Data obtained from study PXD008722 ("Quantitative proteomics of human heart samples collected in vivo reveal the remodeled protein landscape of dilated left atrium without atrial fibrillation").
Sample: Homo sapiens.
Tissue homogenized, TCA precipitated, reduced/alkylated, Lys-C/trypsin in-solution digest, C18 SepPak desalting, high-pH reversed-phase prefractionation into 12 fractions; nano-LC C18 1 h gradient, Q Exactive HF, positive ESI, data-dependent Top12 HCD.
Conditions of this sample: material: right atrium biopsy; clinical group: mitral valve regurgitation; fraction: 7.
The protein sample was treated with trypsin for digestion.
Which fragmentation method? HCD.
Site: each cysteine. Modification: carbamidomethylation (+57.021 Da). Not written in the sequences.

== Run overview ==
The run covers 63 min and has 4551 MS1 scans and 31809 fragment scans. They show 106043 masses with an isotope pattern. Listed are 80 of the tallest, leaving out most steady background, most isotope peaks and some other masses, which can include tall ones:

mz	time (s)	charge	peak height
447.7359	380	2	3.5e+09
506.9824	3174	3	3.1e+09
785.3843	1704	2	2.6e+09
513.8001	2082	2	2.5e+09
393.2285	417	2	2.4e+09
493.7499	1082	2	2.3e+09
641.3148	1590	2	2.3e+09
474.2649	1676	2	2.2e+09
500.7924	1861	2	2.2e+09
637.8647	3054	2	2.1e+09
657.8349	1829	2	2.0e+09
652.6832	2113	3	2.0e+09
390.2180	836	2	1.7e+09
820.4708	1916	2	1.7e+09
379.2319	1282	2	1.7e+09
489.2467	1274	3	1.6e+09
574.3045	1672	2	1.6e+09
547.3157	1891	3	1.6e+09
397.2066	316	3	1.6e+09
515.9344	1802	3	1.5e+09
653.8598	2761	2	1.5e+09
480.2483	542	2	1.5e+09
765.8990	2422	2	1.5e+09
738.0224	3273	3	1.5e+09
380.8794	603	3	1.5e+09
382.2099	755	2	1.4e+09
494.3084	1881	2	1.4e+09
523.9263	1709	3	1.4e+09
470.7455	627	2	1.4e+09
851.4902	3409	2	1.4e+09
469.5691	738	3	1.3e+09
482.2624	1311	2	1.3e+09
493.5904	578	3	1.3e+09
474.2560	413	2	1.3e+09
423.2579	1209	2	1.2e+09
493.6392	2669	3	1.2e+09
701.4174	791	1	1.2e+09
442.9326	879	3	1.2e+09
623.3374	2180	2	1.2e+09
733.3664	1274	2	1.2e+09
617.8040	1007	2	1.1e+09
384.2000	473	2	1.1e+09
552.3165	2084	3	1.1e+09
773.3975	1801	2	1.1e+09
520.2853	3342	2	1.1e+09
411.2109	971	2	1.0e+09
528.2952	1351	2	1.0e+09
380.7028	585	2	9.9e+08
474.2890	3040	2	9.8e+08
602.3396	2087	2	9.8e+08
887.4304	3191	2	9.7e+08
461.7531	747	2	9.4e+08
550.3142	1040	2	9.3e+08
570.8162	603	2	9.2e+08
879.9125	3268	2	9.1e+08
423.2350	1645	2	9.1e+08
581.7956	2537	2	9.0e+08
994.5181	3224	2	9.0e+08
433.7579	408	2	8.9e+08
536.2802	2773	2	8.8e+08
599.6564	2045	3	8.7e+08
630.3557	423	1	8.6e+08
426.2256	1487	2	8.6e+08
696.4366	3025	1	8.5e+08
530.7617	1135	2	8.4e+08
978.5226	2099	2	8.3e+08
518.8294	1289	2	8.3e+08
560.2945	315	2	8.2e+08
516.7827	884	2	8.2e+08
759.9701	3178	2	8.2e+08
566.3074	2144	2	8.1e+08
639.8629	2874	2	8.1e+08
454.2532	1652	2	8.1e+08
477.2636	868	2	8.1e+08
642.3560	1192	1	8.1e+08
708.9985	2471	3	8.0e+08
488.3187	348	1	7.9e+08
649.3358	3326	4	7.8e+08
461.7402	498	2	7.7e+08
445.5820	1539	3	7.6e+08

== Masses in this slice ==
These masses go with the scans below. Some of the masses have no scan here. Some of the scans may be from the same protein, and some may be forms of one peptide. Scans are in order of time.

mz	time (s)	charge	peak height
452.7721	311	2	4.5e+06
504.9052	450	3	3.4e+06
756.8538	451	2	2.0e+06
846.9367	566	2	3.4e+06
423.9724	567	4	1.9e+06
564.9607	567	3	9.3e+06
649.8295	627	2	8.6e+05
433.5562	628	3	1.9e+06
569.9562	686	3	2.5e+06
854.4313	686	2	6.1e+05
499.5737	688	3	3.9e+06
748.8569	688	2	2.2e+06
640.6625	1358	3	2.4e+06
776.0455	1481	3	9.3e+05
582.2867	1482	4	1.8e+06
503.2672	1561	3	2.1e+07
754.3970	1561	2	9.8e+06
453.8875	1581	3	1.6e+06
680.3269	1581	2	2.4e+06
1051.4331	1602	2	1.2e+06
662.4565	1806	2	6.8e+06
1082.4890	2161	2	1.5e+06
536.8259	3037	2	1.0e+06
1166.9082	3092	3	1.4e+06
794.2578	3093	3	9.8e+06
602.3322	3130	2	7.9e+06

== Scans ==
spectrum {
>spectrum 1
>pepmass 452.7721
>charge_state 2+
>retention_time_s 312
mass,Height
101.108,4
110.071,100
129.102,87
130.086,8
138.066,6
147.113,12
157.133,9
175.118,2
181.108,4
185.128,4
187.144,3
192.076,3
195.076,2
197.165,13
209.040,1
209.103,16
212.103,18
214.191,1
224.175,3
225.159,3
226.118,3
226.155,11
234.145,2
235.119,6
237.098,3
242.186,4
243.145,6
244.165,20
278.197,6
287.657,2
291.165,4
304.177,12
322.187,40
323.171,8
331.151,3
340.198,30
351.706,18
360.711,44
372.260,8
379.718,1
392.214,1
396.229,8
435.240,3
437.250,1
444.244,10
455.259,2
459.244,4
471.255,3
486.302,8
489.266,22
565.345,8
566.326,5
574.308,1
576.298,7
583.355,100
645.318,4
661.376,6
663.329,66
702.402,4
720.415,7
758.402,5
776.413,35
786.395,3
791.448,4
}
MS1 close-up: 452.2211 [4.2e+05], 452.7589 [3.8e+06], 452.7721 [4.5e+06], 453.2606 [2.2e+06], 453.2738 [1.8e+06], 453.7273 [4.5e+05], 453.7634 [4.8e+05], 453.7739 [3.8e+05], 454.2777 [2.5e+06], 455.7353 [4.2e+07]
Identified fragments:
mz,ion
101.108,imm K
110.071,imm H
129.102,y1-H2O
130.086,y1-NH3
147.113,y1
157.133,a2
181.108,internal AH-CO
185.128,b2
209.103,internal AH
212.103,internal PN
226.155,y2-H2O
235.119,internal HP
243.145,internal NK
244.165,y2
304.177,b3-H2O
322.187,b3
340.198,internal PNK
360.711,y6(2+)
372.260,y3
379.718,b7(2+)
396.229,y7(2+)
437.250,internal PNKP
486.302,y4
566.326,y5-NH3
583.355,y5
661.376,b6
720.415,y6
791.448,y7
Candidate: LAHPNKPK
Confidence in the match: almost certain
Not ruled out: none
Probably co-isolated: KISSPTGSK/2 at m/z 452.76, with y2 234.145, b2 242.186, y3 291.165, y4 392.214, y5 489.266, y6 576.298, y7 663.329, b8 758.402, y8 776.413

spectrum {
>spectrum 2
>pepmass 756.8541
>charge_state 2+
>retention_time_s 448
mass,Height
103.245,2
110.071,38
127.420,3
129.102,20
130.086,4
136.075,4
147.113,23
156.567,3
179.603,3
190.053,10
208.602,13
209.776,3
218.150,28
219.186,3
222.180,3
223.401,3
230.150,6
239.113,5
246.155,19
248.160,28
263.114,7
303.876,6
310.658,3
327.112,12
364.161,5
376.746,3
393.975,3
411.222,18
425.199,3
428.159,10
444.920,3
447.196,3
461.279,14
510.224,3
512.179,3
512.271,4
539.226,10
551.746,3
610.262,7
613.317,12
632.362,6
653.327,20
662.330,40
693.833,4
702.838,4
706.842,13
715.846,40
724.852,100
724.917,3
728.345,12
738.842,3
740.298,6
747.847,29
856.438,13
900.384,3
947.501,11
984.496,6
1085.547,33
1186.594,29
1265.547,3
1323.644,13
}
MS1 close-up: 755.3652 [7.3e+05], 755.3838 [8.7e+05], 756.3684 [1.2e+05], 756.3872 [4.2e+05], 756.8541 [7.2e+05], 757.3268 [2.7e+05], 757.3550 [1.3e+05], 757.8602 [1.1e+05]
Identified fragments:
mz,ion
110.071,imm H
129.102,y1-H2O
130.086,y1-NH3
136.075,imm Y
147.113,y1
190.053,b1
230.150,y2-H2O
239.113,internal HT
248.160,y2
263.114,b2-CH4SO
327.112,b2
364.161,b3-CH4SO
411.222,y3
428.159,b3
512.271,y4
551.746,b9(2+)
613.317,y5
653.327,y11-H2O(2+)
662.330,y11(2+)
724.852,precursor-CH4SO(2+)
728.345,y6
747.847,precursor-H2O(2+)
856.438,y7
900.384,b7
984.496,y8
1085.547,y9
1186.594,y10
1265.547,b10
1323.644,y11
Candidate: (ac)-M(ox)HTTQKDTTYTK
Confidence in the match: almost certain
Not ruled out: none

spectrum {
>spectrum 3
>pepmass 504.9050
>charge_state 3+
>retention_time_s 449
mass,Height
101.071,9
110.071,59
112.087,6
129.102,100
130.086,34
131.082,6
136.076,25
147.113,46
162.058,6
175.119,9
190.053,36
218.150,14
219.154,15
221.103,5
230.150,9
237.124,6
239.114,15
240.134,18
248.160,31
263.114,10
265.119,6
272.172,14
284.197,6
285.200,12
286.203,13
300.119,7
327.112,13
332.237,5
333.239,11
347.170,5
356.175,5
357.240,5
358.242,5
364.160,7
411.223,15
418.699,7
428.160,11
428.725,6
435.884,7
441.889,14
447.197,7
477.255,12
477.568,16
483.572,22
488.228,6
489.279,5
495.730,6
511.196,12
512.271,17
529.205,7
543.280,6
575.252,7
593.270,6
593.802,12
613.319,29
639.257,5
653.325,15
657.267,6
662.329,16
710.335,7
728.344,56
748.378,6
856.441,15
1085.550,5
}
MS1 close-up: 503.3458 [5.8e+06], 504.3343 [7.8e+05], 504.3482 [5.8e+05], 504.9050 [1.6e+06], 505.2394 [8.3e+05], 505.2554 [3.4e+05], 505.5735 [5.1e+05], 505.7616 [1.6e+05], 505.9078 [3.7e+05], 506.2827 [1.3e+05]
The same neutral mass as scan 2, in a different charge state and at about the same time. The peaks in common include that scan's y2, y3, y4, y5, y6, y7, y9 and y11(2+).
Identified fragments:
mz,ion
101.071,imm Q
110.071,imm H
129.102,y1-H2O
130.086,y1-NH3
136.076,imm Y
147.113,y1
162.058,a1
190.053,b1
221.103,internal HT-H2O
230.150,y2-H2O
237.124,internal TY-CO
239.114,internal HT
248.160,y2
263.114,b2-CH4SO
265.119,internal TY
327.112,b2
364.160,b3-CH4SO
411.223,y3
428.160,b3
428.725,y7(2+)
441.889,y11(3+)
483.572,precursor-CH4SO(3+)
511.196,b4-H2O
512.271,y4
529.205,b4
543.280,y9(2+)
593.270,b5-CH4SO
593.802,y10(2+)
613.319,y5
639.257,b5-H2O
653.325,y11-H2O(2+)
657.267,b5
662.329,y11(2+)
710.335,y6-H2O
728.344,y6
856.441,y7
1085.550,y9
Candidate: (ac)-M(ox)HTTQKDTTYTK
Confidence in the match: almost certain
Not ruled out: none

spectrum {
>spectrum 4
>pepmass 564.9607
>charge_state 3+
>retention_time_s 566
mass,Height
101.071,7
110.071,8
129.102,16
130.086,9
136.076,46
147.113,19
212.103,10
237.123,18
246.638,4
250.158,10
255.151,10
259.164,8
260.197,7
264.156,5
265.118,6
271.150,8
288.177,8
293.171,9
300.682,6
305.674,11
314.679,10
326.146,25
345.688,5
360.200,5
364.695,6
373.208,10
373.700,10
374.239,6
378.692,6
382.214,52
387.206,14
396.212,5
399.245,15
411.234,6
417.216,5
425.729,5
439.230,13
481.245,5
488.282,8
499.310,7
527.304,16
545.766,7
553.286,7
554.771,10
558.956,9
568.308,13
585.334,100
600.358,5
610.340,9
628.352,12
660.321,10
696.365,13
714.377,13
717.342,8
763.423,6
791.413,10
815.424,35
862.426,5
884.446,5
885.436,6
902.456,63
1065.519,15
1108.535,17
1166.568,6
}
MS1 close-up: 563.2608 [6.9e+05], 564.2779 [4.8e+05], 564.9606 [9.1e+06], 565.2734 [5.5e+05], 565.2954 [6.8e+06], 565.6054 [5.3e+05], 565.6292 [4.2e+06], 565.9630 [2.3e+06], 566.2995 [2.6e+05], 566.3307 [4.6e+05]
Identified fragments:
mz,ion
101.071,imm Q
129.102,y1-H2O
130.086,y1-NH3
136.076,imm Y
147.113,y1
212.103,internal PN
237.123,internal TY-CO
255.151,b4-H2O(2+)
260.197,y2
264.156,b4(2+)
265.118,internal TY
271.150,b2
293.171,y5(2+)
305.674,b5-H2O(2+)
314.679,b5(2+)
326.146,internal PNN
374.239,y3
387.206,b6-H2O(2+)
396.212,b6(2+)
399.245,b3
439.230,internal PNNL
481.245,b8-H2O(2+)
488.282,y4
499.310,a4
527.304,b4
545.766,b9-H2O(2+)
554.771,b9(2+)
558.956,precursor-H2O(3+)
568.308,y5-NH3
585.334,y5
600.358,a5
610.340,b5-H2O
628.352,b5
660.321,b11(2+)
696.365,y6-H2O
714.377,y6
717.342,b12(2+)
763.423,a6
791.413,b6
815.424,y7
884.446,y8-H2O
885.436,y8-NH3
902.456,y8
1065.519,y9
1108.535,b9
1166.568,y10
Candidate: RNKQTYSTEPNNLK
Confidence in the match: almost certain
Not ruled out: none

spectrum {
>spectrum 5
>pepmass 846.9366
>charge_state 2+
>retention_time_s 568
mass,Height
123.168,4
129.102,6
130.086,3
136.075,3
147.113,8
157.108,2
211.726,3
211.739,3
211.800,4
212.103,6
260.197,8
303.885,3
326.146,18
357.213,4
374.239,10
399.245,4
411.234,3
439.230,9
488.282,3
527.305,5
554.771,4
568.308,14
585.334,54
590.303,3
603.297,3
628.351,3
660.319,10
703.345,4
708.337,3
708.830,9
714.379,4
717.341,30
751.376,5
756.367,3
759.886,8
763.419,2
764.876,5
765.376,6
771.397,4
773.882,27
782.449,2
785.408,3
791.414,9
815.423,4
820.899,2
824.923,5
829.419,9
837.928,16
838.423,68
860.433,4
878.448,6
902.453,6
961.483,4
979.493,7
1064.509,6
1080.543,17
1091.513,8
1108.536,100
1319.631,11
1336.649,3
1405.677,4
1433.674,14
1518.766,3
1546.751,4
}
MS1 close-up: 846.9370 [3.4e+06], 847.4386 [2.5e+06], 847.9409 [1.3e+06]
The same neutral mass as scan 4, at another charge and at about the same time. The peaks in common include that scan's y1, y2, y3, y4, y5, y6, y7 and y8.
Identified fragments:
mz,ion
129.102,y1-H2O
130.086,y1-NH3
136.075,imm Y
147.113,y1
212.103,internal PN
260.197,y2
326.146,internal PNN
357.213,y3-NH3
374.239,y3
399.245,b3
439.230,internal PNNL
488.282,y4
527.305,b4
554.771,b9(2+)
568.308,y5-NH3
585.334,y5
603.297,b10(2+)
628.351,b5
660.319,b11(2+)
703.345,y12-NH3(2+)
708.337,b12-H2O(2+)
708.830,b12-NH3(2+)
714.379,y6
717.341,b12(2+)
759.886,y13-H2O(2+)
763.419,a6
764.876,b13-H2O(2+)
765.376,b13-NH3(2+)
773.882,b13(2+)
791.414,b6
815.423,y7
837.928,precursor-H2O(2+)
838.423,precursor-NH3(2+)
860.433,b7-H2O
878.448,b7
902.453,y8
961.483,b8-H2O
979.493,b8
1080.543,a9
1091.513,b9-NH3
1108.536,b9
1319.631,b11
1405.677,a12
1433.674,b12
1518.766,a13
1546.751,b13
Candidate: RNKQTYSTEPNNLK
Confidence in the match: almost certain
Not ruled out: none

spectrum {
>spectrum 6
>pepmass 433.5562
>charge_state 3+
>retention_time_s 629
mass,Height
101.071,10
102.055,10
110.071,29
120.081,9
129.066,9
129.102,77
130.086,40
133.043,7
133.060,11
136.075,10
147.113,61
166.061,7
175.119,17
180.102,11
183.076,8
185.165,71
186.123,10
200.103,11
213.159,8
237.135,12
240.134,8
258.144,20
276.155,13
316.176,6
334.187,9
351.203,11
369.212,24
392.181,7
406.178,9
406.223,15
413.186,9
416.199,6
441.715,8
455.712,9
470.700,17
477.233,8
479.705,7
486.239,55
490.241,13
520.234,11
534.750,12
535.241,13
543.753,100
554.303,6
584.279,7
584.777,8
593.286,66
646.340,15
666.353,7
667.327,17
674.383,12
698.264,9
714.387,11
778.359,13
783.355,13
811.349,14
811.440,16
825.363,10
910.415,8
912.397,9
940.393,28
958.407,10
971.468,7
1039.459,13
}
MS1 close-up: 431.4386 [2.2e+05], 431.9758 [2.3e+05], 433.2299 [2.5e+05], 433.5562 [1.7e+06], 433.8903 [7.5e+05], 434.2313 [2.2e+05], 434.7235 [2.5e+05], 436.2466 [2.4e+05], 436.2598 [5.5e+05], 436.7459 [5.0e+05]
Identified fragments:
mz,ion
102.055,imm E
110.071,imm H
129.102,y1-H2O
130.086,y1-NH3
133.043,imm C(cam)
147.113,y1
185.165,a2
213.159,b2
258.144,y2-H2O
276.155,y2
406.223,y6(2+)
455.712,b7(2+)
477.233,y7-H2O(2+)
486.239,y7(2+)
534.750,y8-H2O(2+)
535.241,y8-NH3(2+)
543.753,y8(2+)
584.279,y9-H2O(2+)
584.777,y9-NH3(2+)
593.286,y9(2+)
674.383,y5
811.440,y6
910.415,b7
971.468,y7
Candidate: LVDCHRELEK
Confidence in the match: almost certain
Not ruled out: none

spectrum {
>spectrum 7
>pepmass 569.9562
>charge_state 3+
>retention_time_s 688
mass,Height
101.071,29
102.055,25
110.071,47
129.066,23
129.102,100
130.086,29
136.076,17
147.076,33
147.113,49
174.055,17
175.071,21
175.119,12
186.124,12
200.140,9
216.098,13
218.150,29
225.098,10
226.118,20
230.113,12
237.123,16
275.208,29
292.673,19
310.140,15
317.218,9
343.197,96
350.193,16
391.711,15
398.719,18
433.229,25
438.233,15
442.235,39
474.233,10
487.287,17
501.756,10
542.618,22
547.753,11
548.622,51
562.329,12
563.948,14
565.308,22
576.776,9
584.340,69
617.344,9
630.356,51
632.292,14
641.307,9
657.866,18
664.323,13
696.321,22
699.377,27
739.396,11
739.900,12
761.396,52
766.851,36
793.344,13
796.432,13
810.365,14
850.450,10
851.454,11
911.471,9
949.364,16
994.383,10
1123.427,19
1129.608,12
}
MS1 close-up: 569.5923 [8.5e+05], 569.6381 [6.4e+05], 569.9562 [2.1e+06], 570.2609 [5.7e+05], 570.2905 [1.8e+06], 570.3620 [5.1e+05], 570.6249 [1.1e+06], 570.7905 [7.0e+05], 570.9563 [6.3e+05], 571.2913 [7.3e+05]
Identified fragments:
mz,ion
101.071,imm Q
102.055,imm E
129.102,y1-H2O
130.086,y1-NH3
147.113,y1
200.140,y2-H2O
218.150,y2
317.218,y3
350.193,b6(2+)
391.711,b7-H2O(2+)
474.233,b8(2+)
548.622,precursor-CH4SO(3+)
563.948,precursor-H2O(3+)
630.356,y6
632.292,b11(2+)
696.321,b12(2+)
699.377,b6
761.396,y7
Candidate: RLKEGDTM(ox)MGQQVAK
Confidence in the match: almost certain
Not ruled out: none

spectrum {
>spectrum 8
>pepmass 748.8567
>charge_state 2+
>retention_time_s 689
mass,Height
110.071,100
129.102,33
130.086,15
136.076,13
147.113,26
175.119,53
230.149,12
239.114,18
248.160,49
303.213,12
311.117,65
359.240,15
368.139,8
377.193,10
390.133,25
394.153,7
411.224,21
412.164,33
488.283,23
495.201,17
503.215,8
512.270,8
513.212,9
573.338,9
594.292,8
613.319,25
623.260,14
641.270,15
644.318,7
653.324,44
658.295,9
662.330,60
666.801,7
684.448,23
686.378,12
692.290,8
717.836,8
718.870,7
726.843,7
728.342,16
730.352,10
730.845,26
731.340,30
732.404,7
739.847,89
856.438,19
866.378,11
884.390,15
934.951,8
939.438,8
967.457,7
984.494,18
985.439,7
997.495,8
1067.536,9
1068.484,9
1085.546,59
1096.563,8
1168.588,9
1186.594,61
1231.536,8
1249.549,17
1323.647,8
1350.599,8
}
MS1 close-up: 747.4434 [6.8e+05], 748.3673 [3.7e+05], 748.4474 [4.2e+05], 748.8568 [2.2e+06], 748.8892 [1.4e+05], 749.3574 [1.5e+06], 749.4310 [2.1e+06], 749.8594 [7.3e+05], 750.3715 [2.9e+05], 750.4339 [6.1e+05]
Compared with scan 3, this peptide measures about 15.99 Da lighter. Shared peaks include that scan's y2, y3, y4, y5, y6, y7, y9 and y11(2+). Moved by the same mass: that scan's b2 to 311.117, b3 to 412.164, b4 to 513.212, b5 to 641.270.
Identified fragments:
mz,ion
110.071,imm H
129.102,y1-H2O
130.086,y1-NH3
136.076,imm Y
147.113,y1
230.149,y2-H2O
239.114,internal HT
248.160,y2
311.117,b2
394.153,b3-H2O
411.224,y3
412.164,b3
495.201,b4-H2O
512.270,y4
513.212,b4
613.319,y5
623.260,b5-H2O
641.270,b5
653.324,y11-H2O(2+)
662.330,y11(2+)
666.801,b11-H2O(2+)
728.342,y6
739.847,precursor-H2O(2+)
856.438,y7
866.378,b7-H2O
884.390,b7
984.494,y8
985.439,b8
1067.536,y9-H2O
1068.484,b9-H2O
1085.546,y9
1168.588,y10-H2O
1186.594,y10
1231.536,b10-H2O
1249.549,b10
1323.647,y11
1350.599,b11
Candidate: (ac)-MHTTQKDTTYTK
Confidence in the match: almost certain
Not ruled out: none

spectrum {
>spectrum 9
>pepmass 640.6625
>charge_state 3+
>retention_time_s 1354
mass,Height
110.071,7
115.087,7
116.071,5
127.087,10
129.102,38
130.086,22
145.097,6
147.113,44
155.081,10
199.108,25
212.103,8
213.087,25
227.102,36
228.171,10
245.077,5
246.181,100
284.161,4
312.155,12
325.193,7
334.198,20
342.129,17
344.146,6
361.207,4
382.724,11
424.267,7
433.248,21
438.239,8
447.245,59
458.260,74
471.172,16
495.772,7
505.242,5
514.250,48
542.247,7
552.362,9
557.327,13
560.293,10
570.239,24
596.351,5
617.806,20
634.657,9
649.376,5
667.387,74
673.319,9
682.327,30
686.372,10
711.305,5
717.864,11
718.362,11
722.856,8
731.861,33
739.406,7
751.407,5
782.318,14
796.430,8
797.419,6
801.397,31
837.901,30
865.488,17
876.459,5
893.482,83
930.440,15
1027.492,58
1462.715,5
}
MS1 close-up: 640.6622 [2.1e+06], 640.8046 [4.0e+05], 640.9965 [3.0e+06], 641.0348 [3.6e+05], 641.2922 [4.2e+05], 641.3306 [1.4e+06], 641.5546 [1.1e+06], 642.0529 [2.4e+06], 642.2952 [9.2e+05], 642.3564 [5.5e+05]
Identified fragments:
mz,ion
127.087,a2
129.102,y1-H2O
130.086,y1-NH3
147.113,y1
155.081,b2
199.108,internal PE-CO
213.087,internal DP
227.102,internal PE
228.171,y2-H2O
245.077,internal ED
246.181,y2
312.155,internal VPD
325.193,b6-H2O(2+)
334.198,b6(2+)
342.129,internal DPE
344.146,internal DEV
361.207,y3
382.724,b7(2+)
424.267,b4
438.239,b8-H2O(2+)
447.245,b8(2+)
458.260,y4
471.172,internal EPED
495.772,b9(2+)
505.242,y9-H2O(2+)
514.250,y9(2+)
552.362,b5
557.327,y5
560.293,b10(2+)
570.239,internal PEDEV
617.806,b11(2+)
634.657,precursor-H2O(3+)
649.376,b6-H2O
667.387,b6
673.319,b12-H2O(2+)
682.327,b12(2+)
686.372,y6
722.856,b13-H2O(2+)
731.861,b13(2+)
801.397,y7
837.901,b15(2+)
865.488,a8
876.459,b8-NH3
893.482,b8
930.440,y8
1027.492,y9
1462.715,b13
Candidate: GPLRKDPEPEDEVPDVK
Confidence in the match: almost certain
Not ruled out: none

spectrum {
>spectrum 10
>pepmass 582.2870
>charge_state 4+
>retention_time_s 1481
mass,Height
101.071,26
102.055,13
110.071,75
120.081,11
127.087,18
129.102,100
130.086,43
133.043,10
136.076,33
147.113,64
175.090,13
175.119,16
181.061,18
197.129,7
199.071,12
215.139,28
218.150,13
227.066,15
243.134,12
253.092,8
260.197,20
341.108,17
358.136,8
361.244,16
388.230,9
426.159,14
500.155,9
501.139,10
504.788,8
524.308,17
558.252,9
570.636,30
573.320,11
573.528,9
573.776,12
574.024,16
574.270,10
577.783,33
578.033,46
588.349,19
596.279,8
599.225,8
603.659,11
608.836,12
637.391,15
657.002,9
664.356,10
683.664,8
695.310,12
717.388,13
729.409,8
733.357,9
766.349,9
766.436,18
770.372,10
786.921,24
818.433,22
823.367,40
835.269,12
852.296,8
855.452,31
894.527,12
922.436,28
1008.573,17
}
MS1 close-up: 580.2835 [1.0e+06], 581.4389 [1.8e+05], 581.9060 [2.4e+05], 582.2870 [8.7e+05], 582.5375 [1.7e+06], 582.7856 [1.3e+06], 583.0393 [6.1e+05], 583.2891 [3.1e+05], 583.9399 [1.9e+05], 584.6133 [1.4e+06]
Identified fragments:
mz,ion
101.071,a1
102.055,imm E
110.071,imm H
129.102,y1-H2O
130.086,y1-NH3
133.043,imm C(cam)
136.076,imm Y
147.113,y1
197.129,internal TI-H2O
215.139,internal TI
227.066,b2-NH3
243.134,internal EI
253.092,internal HD
260.197,y2
341.108,b3-NH3
358.136,b3
361.244,y3
426.159,b7-H2O(2+)
500.155,b4-H2O
501.139,b4-NH3
504.788,y8(2+)
524.308,y4
570.636,y14(3+)
573.320,y9(2+)
577.783,precursor-H2O(4+)
578.033,precursor-NH3(4+)
599.225,b5-H2O
603.659,y15(3+)
608.836,y10(2+)
637.391,y5
657.002,y16(3+)
664.356,y11-NH3(2+)
729.409,y12(2+)
733.357,y18(3+)
766.436,y6
786.921,y13(2+)
852.296,b7-NH3
855.452,y14(2+)
894.527,y7
1008.573,y8
Candidate: QDNCVHDLQAHNKEIYTIK
Confidence in the match: almost certain
Not ruled out: none

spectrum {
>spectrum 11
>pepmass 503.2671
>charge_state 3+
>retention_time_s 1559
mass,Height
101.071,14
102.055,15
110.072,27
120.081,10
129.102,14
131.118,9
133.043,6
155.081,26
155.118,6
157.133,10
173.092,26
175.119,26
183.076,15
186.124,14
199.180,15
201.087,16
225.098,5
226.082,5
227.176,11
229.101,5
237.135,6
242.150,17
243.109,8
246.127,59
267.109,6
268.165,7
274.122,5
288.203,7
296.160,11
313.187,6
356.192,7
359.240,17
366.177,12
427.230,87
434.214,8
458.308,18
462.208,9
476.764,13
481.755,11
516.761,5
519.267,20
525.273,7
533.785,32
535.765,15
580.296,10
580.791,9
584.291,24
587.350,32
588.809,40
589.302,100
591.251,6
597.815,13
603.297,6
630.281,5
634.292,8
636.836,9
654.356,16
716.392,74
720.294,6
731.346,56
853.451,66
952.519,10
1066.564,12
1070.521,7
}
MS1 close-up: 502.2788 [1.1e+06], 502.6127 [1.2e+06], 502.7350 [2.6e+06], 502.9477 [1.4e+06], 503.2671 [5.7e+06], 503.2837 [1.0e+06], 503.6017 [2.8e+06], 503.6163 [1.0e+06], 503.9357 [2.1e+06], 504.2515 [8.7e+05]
Identified fragments:
mz,ion
101.071,imm Q
102.055,a1
110.072,imm H
173.092,a2
175.119,y1
183.076,b2-H2O
201.087,b2
237.135,internal VH
242.150,internal LQ
243.109,internal QN
267.109,internal HE
288.203,y2
296.160,b3-H2O
313.187,internal ALQ
356.192,internal LQN
359.240,y3
366.177,internal VHE
427.230,y7(2+)
458.308,y4
476.764,y8(2+)
525.273,y9-NH3(2+)
533.785,y9(2+)
587.350,y5
588.809,y10-H2O(2+)
589.302,y10-NH3(2+)
597.815,y10(2+)
654.356,y11(2+)
716.392,y6
853.451,y7
952.519,y8
1066.564,y9
Candidate: EALQNVHEEVALR
Confidence in the match: almost certain
Not ruled out: none

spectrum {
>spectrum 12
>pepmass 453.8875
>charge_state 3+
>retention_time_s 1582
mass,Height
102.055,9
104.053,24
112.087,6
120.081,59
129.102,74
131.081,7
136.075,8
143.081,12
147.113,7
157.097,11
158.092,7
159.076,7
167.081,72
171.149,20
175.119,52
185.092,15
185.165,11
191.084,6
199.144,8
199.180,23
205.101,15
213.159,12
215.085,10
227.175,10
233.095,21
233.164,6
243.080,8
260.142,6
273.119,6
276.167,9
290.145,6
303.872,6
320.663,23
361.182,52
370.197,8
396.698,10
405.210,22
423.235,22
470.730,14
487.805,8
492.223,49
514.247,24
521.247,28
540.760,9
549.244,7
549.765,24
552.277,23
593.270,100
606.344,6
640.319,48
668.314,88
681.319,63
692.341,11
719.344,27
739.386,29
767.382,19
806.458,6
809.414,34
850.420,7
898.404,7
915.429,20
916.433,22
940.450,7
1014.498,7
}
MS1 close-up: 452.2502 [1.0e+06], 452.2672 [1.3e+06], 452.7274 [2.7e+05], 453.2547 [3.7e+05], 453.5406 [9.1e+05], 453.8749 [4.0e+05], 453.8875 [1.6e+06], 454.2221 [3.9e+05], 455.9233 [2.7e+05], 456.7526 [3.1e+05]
Identified fragments:
mz,ion
104.053,imm M
112.087,imm R-NH3
120.081,imm F
136.075,imm Y
158.092,y1-NH3
175.119,y1
273.119,y2-NH3
290.145,y2
361.182,y3
405.210,internal GFVT
492.223,y4
521.247,b5
593.270,y5
640.319,a6
668.314,b6
692.341,y6
739.386,a7
767.382,b7
850.420,b8-H2O
Candidate: SRGYGFVTMADR
Confidence in the match: almost certain
Not ruled out: none

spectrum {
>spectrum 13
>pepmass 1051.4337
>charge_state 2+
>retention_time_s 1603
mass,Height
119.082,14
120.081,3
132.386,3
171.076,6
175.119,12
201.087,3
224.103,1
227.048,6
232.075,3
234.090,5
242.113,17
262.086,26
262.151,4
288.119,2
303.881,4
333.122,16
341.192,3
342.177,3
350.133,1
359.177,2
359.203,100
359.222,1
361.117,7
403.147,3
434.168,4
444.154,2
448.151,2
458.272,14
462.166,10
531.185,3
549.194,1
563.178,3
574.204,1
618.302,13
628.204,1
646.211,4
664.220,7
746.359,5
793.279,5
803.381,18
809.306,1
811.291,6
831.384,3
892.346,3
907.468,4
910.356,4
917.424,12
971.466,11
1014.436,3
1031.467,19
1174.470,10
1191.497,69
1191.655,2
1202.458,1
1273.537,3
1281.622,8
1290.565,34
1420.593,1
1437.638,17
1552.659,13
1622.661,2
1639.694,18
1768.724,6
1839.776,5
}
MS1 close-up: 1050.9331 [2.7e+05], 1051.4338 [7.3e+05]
Identified fragments:
mz,ion
120.081,imm F
175.119,y1
201.087,internal AE
232.075,internal CA
234.090,a2
262.086,b2
262.151,y2
288.119,internal AES
333.122,b3
341.192,y3-H2O
342.177,y3-NH3
350.133,internal SDF
359.203,y3
361.117,internal CAE
403.147,internal AESD
434.168,a4
444.154,b4-H2O
448.151,internal CAES
458.272,y4
462.166,b4
531.185,b5-H2O
549.194,b5
618.302,y5
646.211,b6-H2O
664.220,b6
746.359,y6
793.279,b7-H2O
803.381,y7
811.291,b7
892.346,b8-H2O
910.356,b8
917.424,y8
1014.436,y9-NH3
1031.467,y9
1174.470,y10-NH3
1191.497,y10
1273.537,y11-NH3
1290.565,y11
1437.638,y12
1552.659,y13
1622.661,y14-NH3
1639.694,y14
1768.724,y15
1839.776,y16
Candidate: TCAESDFVCNNGQCVPSR at M+1
Confidence in the match: almost certain
Not ruled out: none

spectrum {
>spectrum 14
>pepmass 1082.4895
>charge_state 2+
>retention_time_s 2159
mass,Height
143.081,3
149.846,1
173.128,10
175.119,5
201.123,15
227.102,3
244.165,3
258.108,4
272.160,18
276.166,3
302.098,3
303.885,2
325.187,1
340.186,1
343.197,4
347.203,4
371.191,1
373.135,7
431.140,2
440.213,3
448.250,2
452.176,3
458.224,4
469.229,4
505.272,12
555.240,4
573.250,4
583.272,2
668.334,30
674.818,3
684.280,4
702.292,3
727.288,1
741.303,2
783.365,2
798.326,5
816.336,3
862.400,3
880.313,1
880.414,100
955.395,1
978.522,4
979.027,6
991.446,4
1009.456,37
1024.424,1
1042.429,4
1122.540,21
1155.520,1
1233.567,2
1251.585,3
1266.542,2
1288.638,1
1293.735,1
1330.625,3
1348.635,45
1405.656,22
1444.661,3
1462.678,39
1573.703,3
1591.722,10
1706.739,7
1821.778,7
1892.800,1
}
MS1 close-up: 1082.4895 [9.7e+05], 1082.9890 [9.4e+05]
Identified fragments:
mz,ion
143.081,internal AA
173.128,a2
175.119,y1
201.123,b2
227.102,internal PE
244.165,a3
258.108,internal AAD
272.160,b3
276.166,y2
302.098,internal ADD
325.187,b4-H2O
340.186,internal PEL
343.197,b4
347.203,y3
371.191,internal LAAD
373.135,internal AADD
431.140,internal ADDE
440.213,b5-H2O
448.250,y4
458.224,b5
469.229,internal PELE
505.272,y5
555.240,b6-H2O
573.250,b6
668.334,y6
674.818,y12(2+)
684.280,b7-H2O
702.292,b7
741.303,b8-H2O
783.365,y7
798.326,b9-H2O
816.336,b9
862.400,y8-H2O
880.414,y8
991.446,y9-H2O
1009.456,y9
1024.424,b11-H2O
1042.429,b11
1122.540,y10
1155.520,b12
1233.567,y11-H2O
1251.585,y11
1266.542,b13-H2O
1330.625,y12-H2O
1348.635,y12
1405.656,y13
1444.661,y14-H2O
1462.678,y14
1573.703,y15-H2O
1591.722,y15
1706.739,y16
1821.778,y17
1892.800,y18
Candidate: SLAADDEGGPELEPDYGTATR
Confidence in the match: almost certain
Not ruled out: none

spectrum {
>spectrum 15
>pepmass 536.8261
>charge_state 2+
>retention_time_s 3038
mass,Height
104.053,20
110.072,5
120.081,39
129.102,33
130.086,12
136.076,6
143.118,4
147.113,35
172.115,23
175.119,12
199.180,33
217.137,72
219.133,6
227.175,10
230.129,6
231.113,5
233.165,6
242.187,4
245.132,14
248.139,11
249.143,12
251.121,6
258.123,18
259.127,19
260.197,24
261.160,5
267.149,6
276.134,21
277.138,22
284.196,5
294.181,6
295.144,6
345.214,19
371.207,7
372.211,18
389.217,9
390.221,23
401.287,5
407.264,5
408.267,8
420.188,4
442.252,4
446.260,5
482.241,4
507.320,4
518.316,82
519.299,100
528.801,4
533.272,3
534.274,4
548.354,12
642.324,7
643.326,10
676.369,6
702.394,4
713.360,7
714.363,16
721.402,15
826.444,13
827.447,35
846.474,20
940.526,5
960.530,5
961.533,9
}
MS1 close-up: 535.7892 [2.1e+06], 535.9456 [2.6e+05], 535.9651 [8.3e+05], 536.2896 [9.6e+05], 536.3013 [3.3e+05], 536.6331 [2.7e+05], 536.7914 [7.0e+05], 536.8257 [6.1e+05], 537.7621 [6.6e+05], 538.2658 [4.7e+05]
Identified fragments:
mz,ion
104.053,imm M
129.102,y1-H2O
130.086,y1-NH3
147.113,y1
199.180,a2
227.175,b2
284.196,b3
345.214,y3
676.369,y6
846.474,y8
Candidate: LLGLMSLPTK
Confidence in the match: almost certain
Not ruled out: none

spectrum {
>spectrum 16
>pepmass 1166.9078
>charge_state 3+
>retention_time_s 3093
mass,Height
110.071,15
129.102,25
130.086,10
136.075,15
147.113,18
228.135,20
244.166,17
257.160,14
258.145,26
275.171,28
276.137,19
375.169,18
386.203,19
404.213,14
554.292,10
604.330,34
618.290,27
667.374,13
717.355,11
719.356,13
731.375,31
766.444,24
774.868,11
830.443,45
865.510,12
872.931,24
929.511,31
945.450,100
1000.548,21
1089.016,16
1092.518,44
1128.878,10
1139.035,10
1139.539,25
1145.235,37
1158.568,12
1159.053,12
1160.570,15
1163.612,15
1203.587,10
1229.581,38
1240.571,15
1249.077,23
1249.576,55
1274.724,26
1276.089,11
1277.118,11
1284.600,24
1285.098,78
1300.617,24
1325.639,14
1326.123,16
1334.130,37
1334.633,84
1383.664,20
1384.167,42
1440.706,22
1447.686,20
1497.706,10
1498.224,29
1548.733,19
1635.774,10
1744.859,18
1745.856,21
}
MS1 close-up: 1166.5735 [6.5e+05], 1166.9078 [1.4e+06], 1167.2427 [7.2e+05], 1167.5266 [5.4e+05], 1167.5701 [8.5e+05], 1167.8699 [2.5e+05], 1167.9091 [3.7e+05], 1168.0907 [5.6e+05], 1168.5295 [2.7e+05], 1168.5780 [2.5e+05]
Identified fragments:
mz,ion
110.071,imm H
129.102,y1-H2O
130.086,y1-NH3
136.075,imm Y
147.113,y1
228.135,b2
257.160,y2-H2O
258.145,y2-NH3
275.171,y2
276.137,internal M(ox)K
375.169,b3
386.203,y3-H2O
404.213,y3
554.292,b5-CH4SO
604.330,y5
618.290,b5
667.374,b6-CH4SO
719.356,y6
731.375,b6
766.444,b7-CH4SO
774.868,y13(2+)
830.443,b7
865.510,b8-CH4SO
872.931,y15(2+)
929.511,b8
945.450,y8
1000.548,b9
1092.518,y9
1139.035,y20(2+)
1139.539,y20(2+) iso1
1160.570,precursor-NH3(3+)
1163.612,b10
1229.581,y10
1240.571,y22-NH3(2+)
1249.077,y22(2+)
1249.576,y22(2+) iso1
1276.089,y23-NH3(2+)
1284.600,y23(2+)
1285.098,y23(2+) iso1
1300.617,y11
1334.130,y24(2+)
1334.633,y24(2+) iso1
1383.664,y25(2+)
1384.167,y25(2+) iso1
1447.686,y12
1497.706,b27(2+)
1548.733,y13
1744.859,y15
1745.856,y15 iso1
Candidate: INM(ox)KDLVVAYGTTENSPVTFAHFPEDTVEQK at M+2
Confidence in the match: highly likely
Not ruled out: INM(ox)KDLVVAYGTTEN(deam)SPVTFAHFPEDTVEQK at M+1 (less likely)
The 1 Da shift has two readings: isotope or deamidation.

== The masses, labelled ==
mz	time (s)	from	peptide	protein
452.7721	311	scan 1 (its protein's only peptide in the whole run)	LAHPNKPK	JPT2 (rests on one peptide)
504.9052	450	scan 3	(ac)-M(ox)HTTQKDTTYTK	RBM24
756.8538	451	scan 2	(ac)-M(ox)HTTQKDTTYTK	RBM24
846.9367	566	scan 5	RNKQTYSTEPNNLK	RPL28
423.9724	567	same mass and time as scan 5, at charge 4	RNKQTYSTEPNNLK	RPL28
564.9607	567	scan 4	RNKQTYSTEPNNLK	RPL28
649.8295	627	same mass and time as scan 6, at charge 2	LVDCHRELEK	RAD50
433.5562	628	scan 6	LVDCHRELEK	RAD50
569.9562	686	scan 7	RLKEGDTM(ox)MGQQVAK	PTGR1
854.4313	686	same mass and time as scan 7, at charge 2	RLKEGDTM(ox)MGQQVAK	PTGR1
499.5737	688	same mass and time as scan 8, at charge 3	(ac)-MHTTQKDTTYTK	RBM24
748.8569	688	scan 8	(ac)-MHTTQKDTTYTK	RBM24
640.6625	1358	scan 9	GPLRKDPEPEDEVPDVK	MRPS5
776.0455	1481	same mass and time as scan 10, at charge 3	QDNCVHDLQAHNKEIYTIK	TBL1XR1
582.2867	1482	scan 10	QDNCVHDLQAHNKEIYTIK	TBL1XR1
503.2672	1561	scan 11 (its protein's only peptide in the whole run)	EALQNVHEEVALR	AS3MT (rests on one peptide)
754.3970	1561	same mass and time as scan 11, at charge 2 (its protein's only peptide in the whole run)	EALQNVHEEVALR	AS3MT (rests on one peptide)
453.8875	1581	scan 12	SRGYGFVTMADR	RBM24 (or a close relative)
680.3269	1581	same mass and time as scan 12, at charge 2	SRGYGFVTMADR	RBM24 (or a close relative)
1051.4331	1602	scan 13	TCAESDFVCNNGQCVPSR at M+1	VLDLR
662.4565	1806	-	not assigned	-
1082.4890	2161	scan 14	SLAADDEGGPELEPDYGTATR	ARVCF
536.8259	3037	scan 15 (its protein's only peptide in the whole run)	LLGLMSLPTK	RBSN (rests on one peptide)
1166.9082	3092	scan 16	INM(ox)KDLVVAYGTTENSPVTFAHFPEDTVEQK at M+2	ACSF2
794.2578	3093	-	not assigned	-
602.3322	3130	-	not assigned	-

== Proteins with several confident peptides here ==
- Scans 2, 3, 8 and 12: 2 peptides of RNA-binding protein 24 (RBM24, Q9BX46). These scans cover residues 1-12 and 51-62 of its 236 residues. 1 of the peptides could also come from a close relative.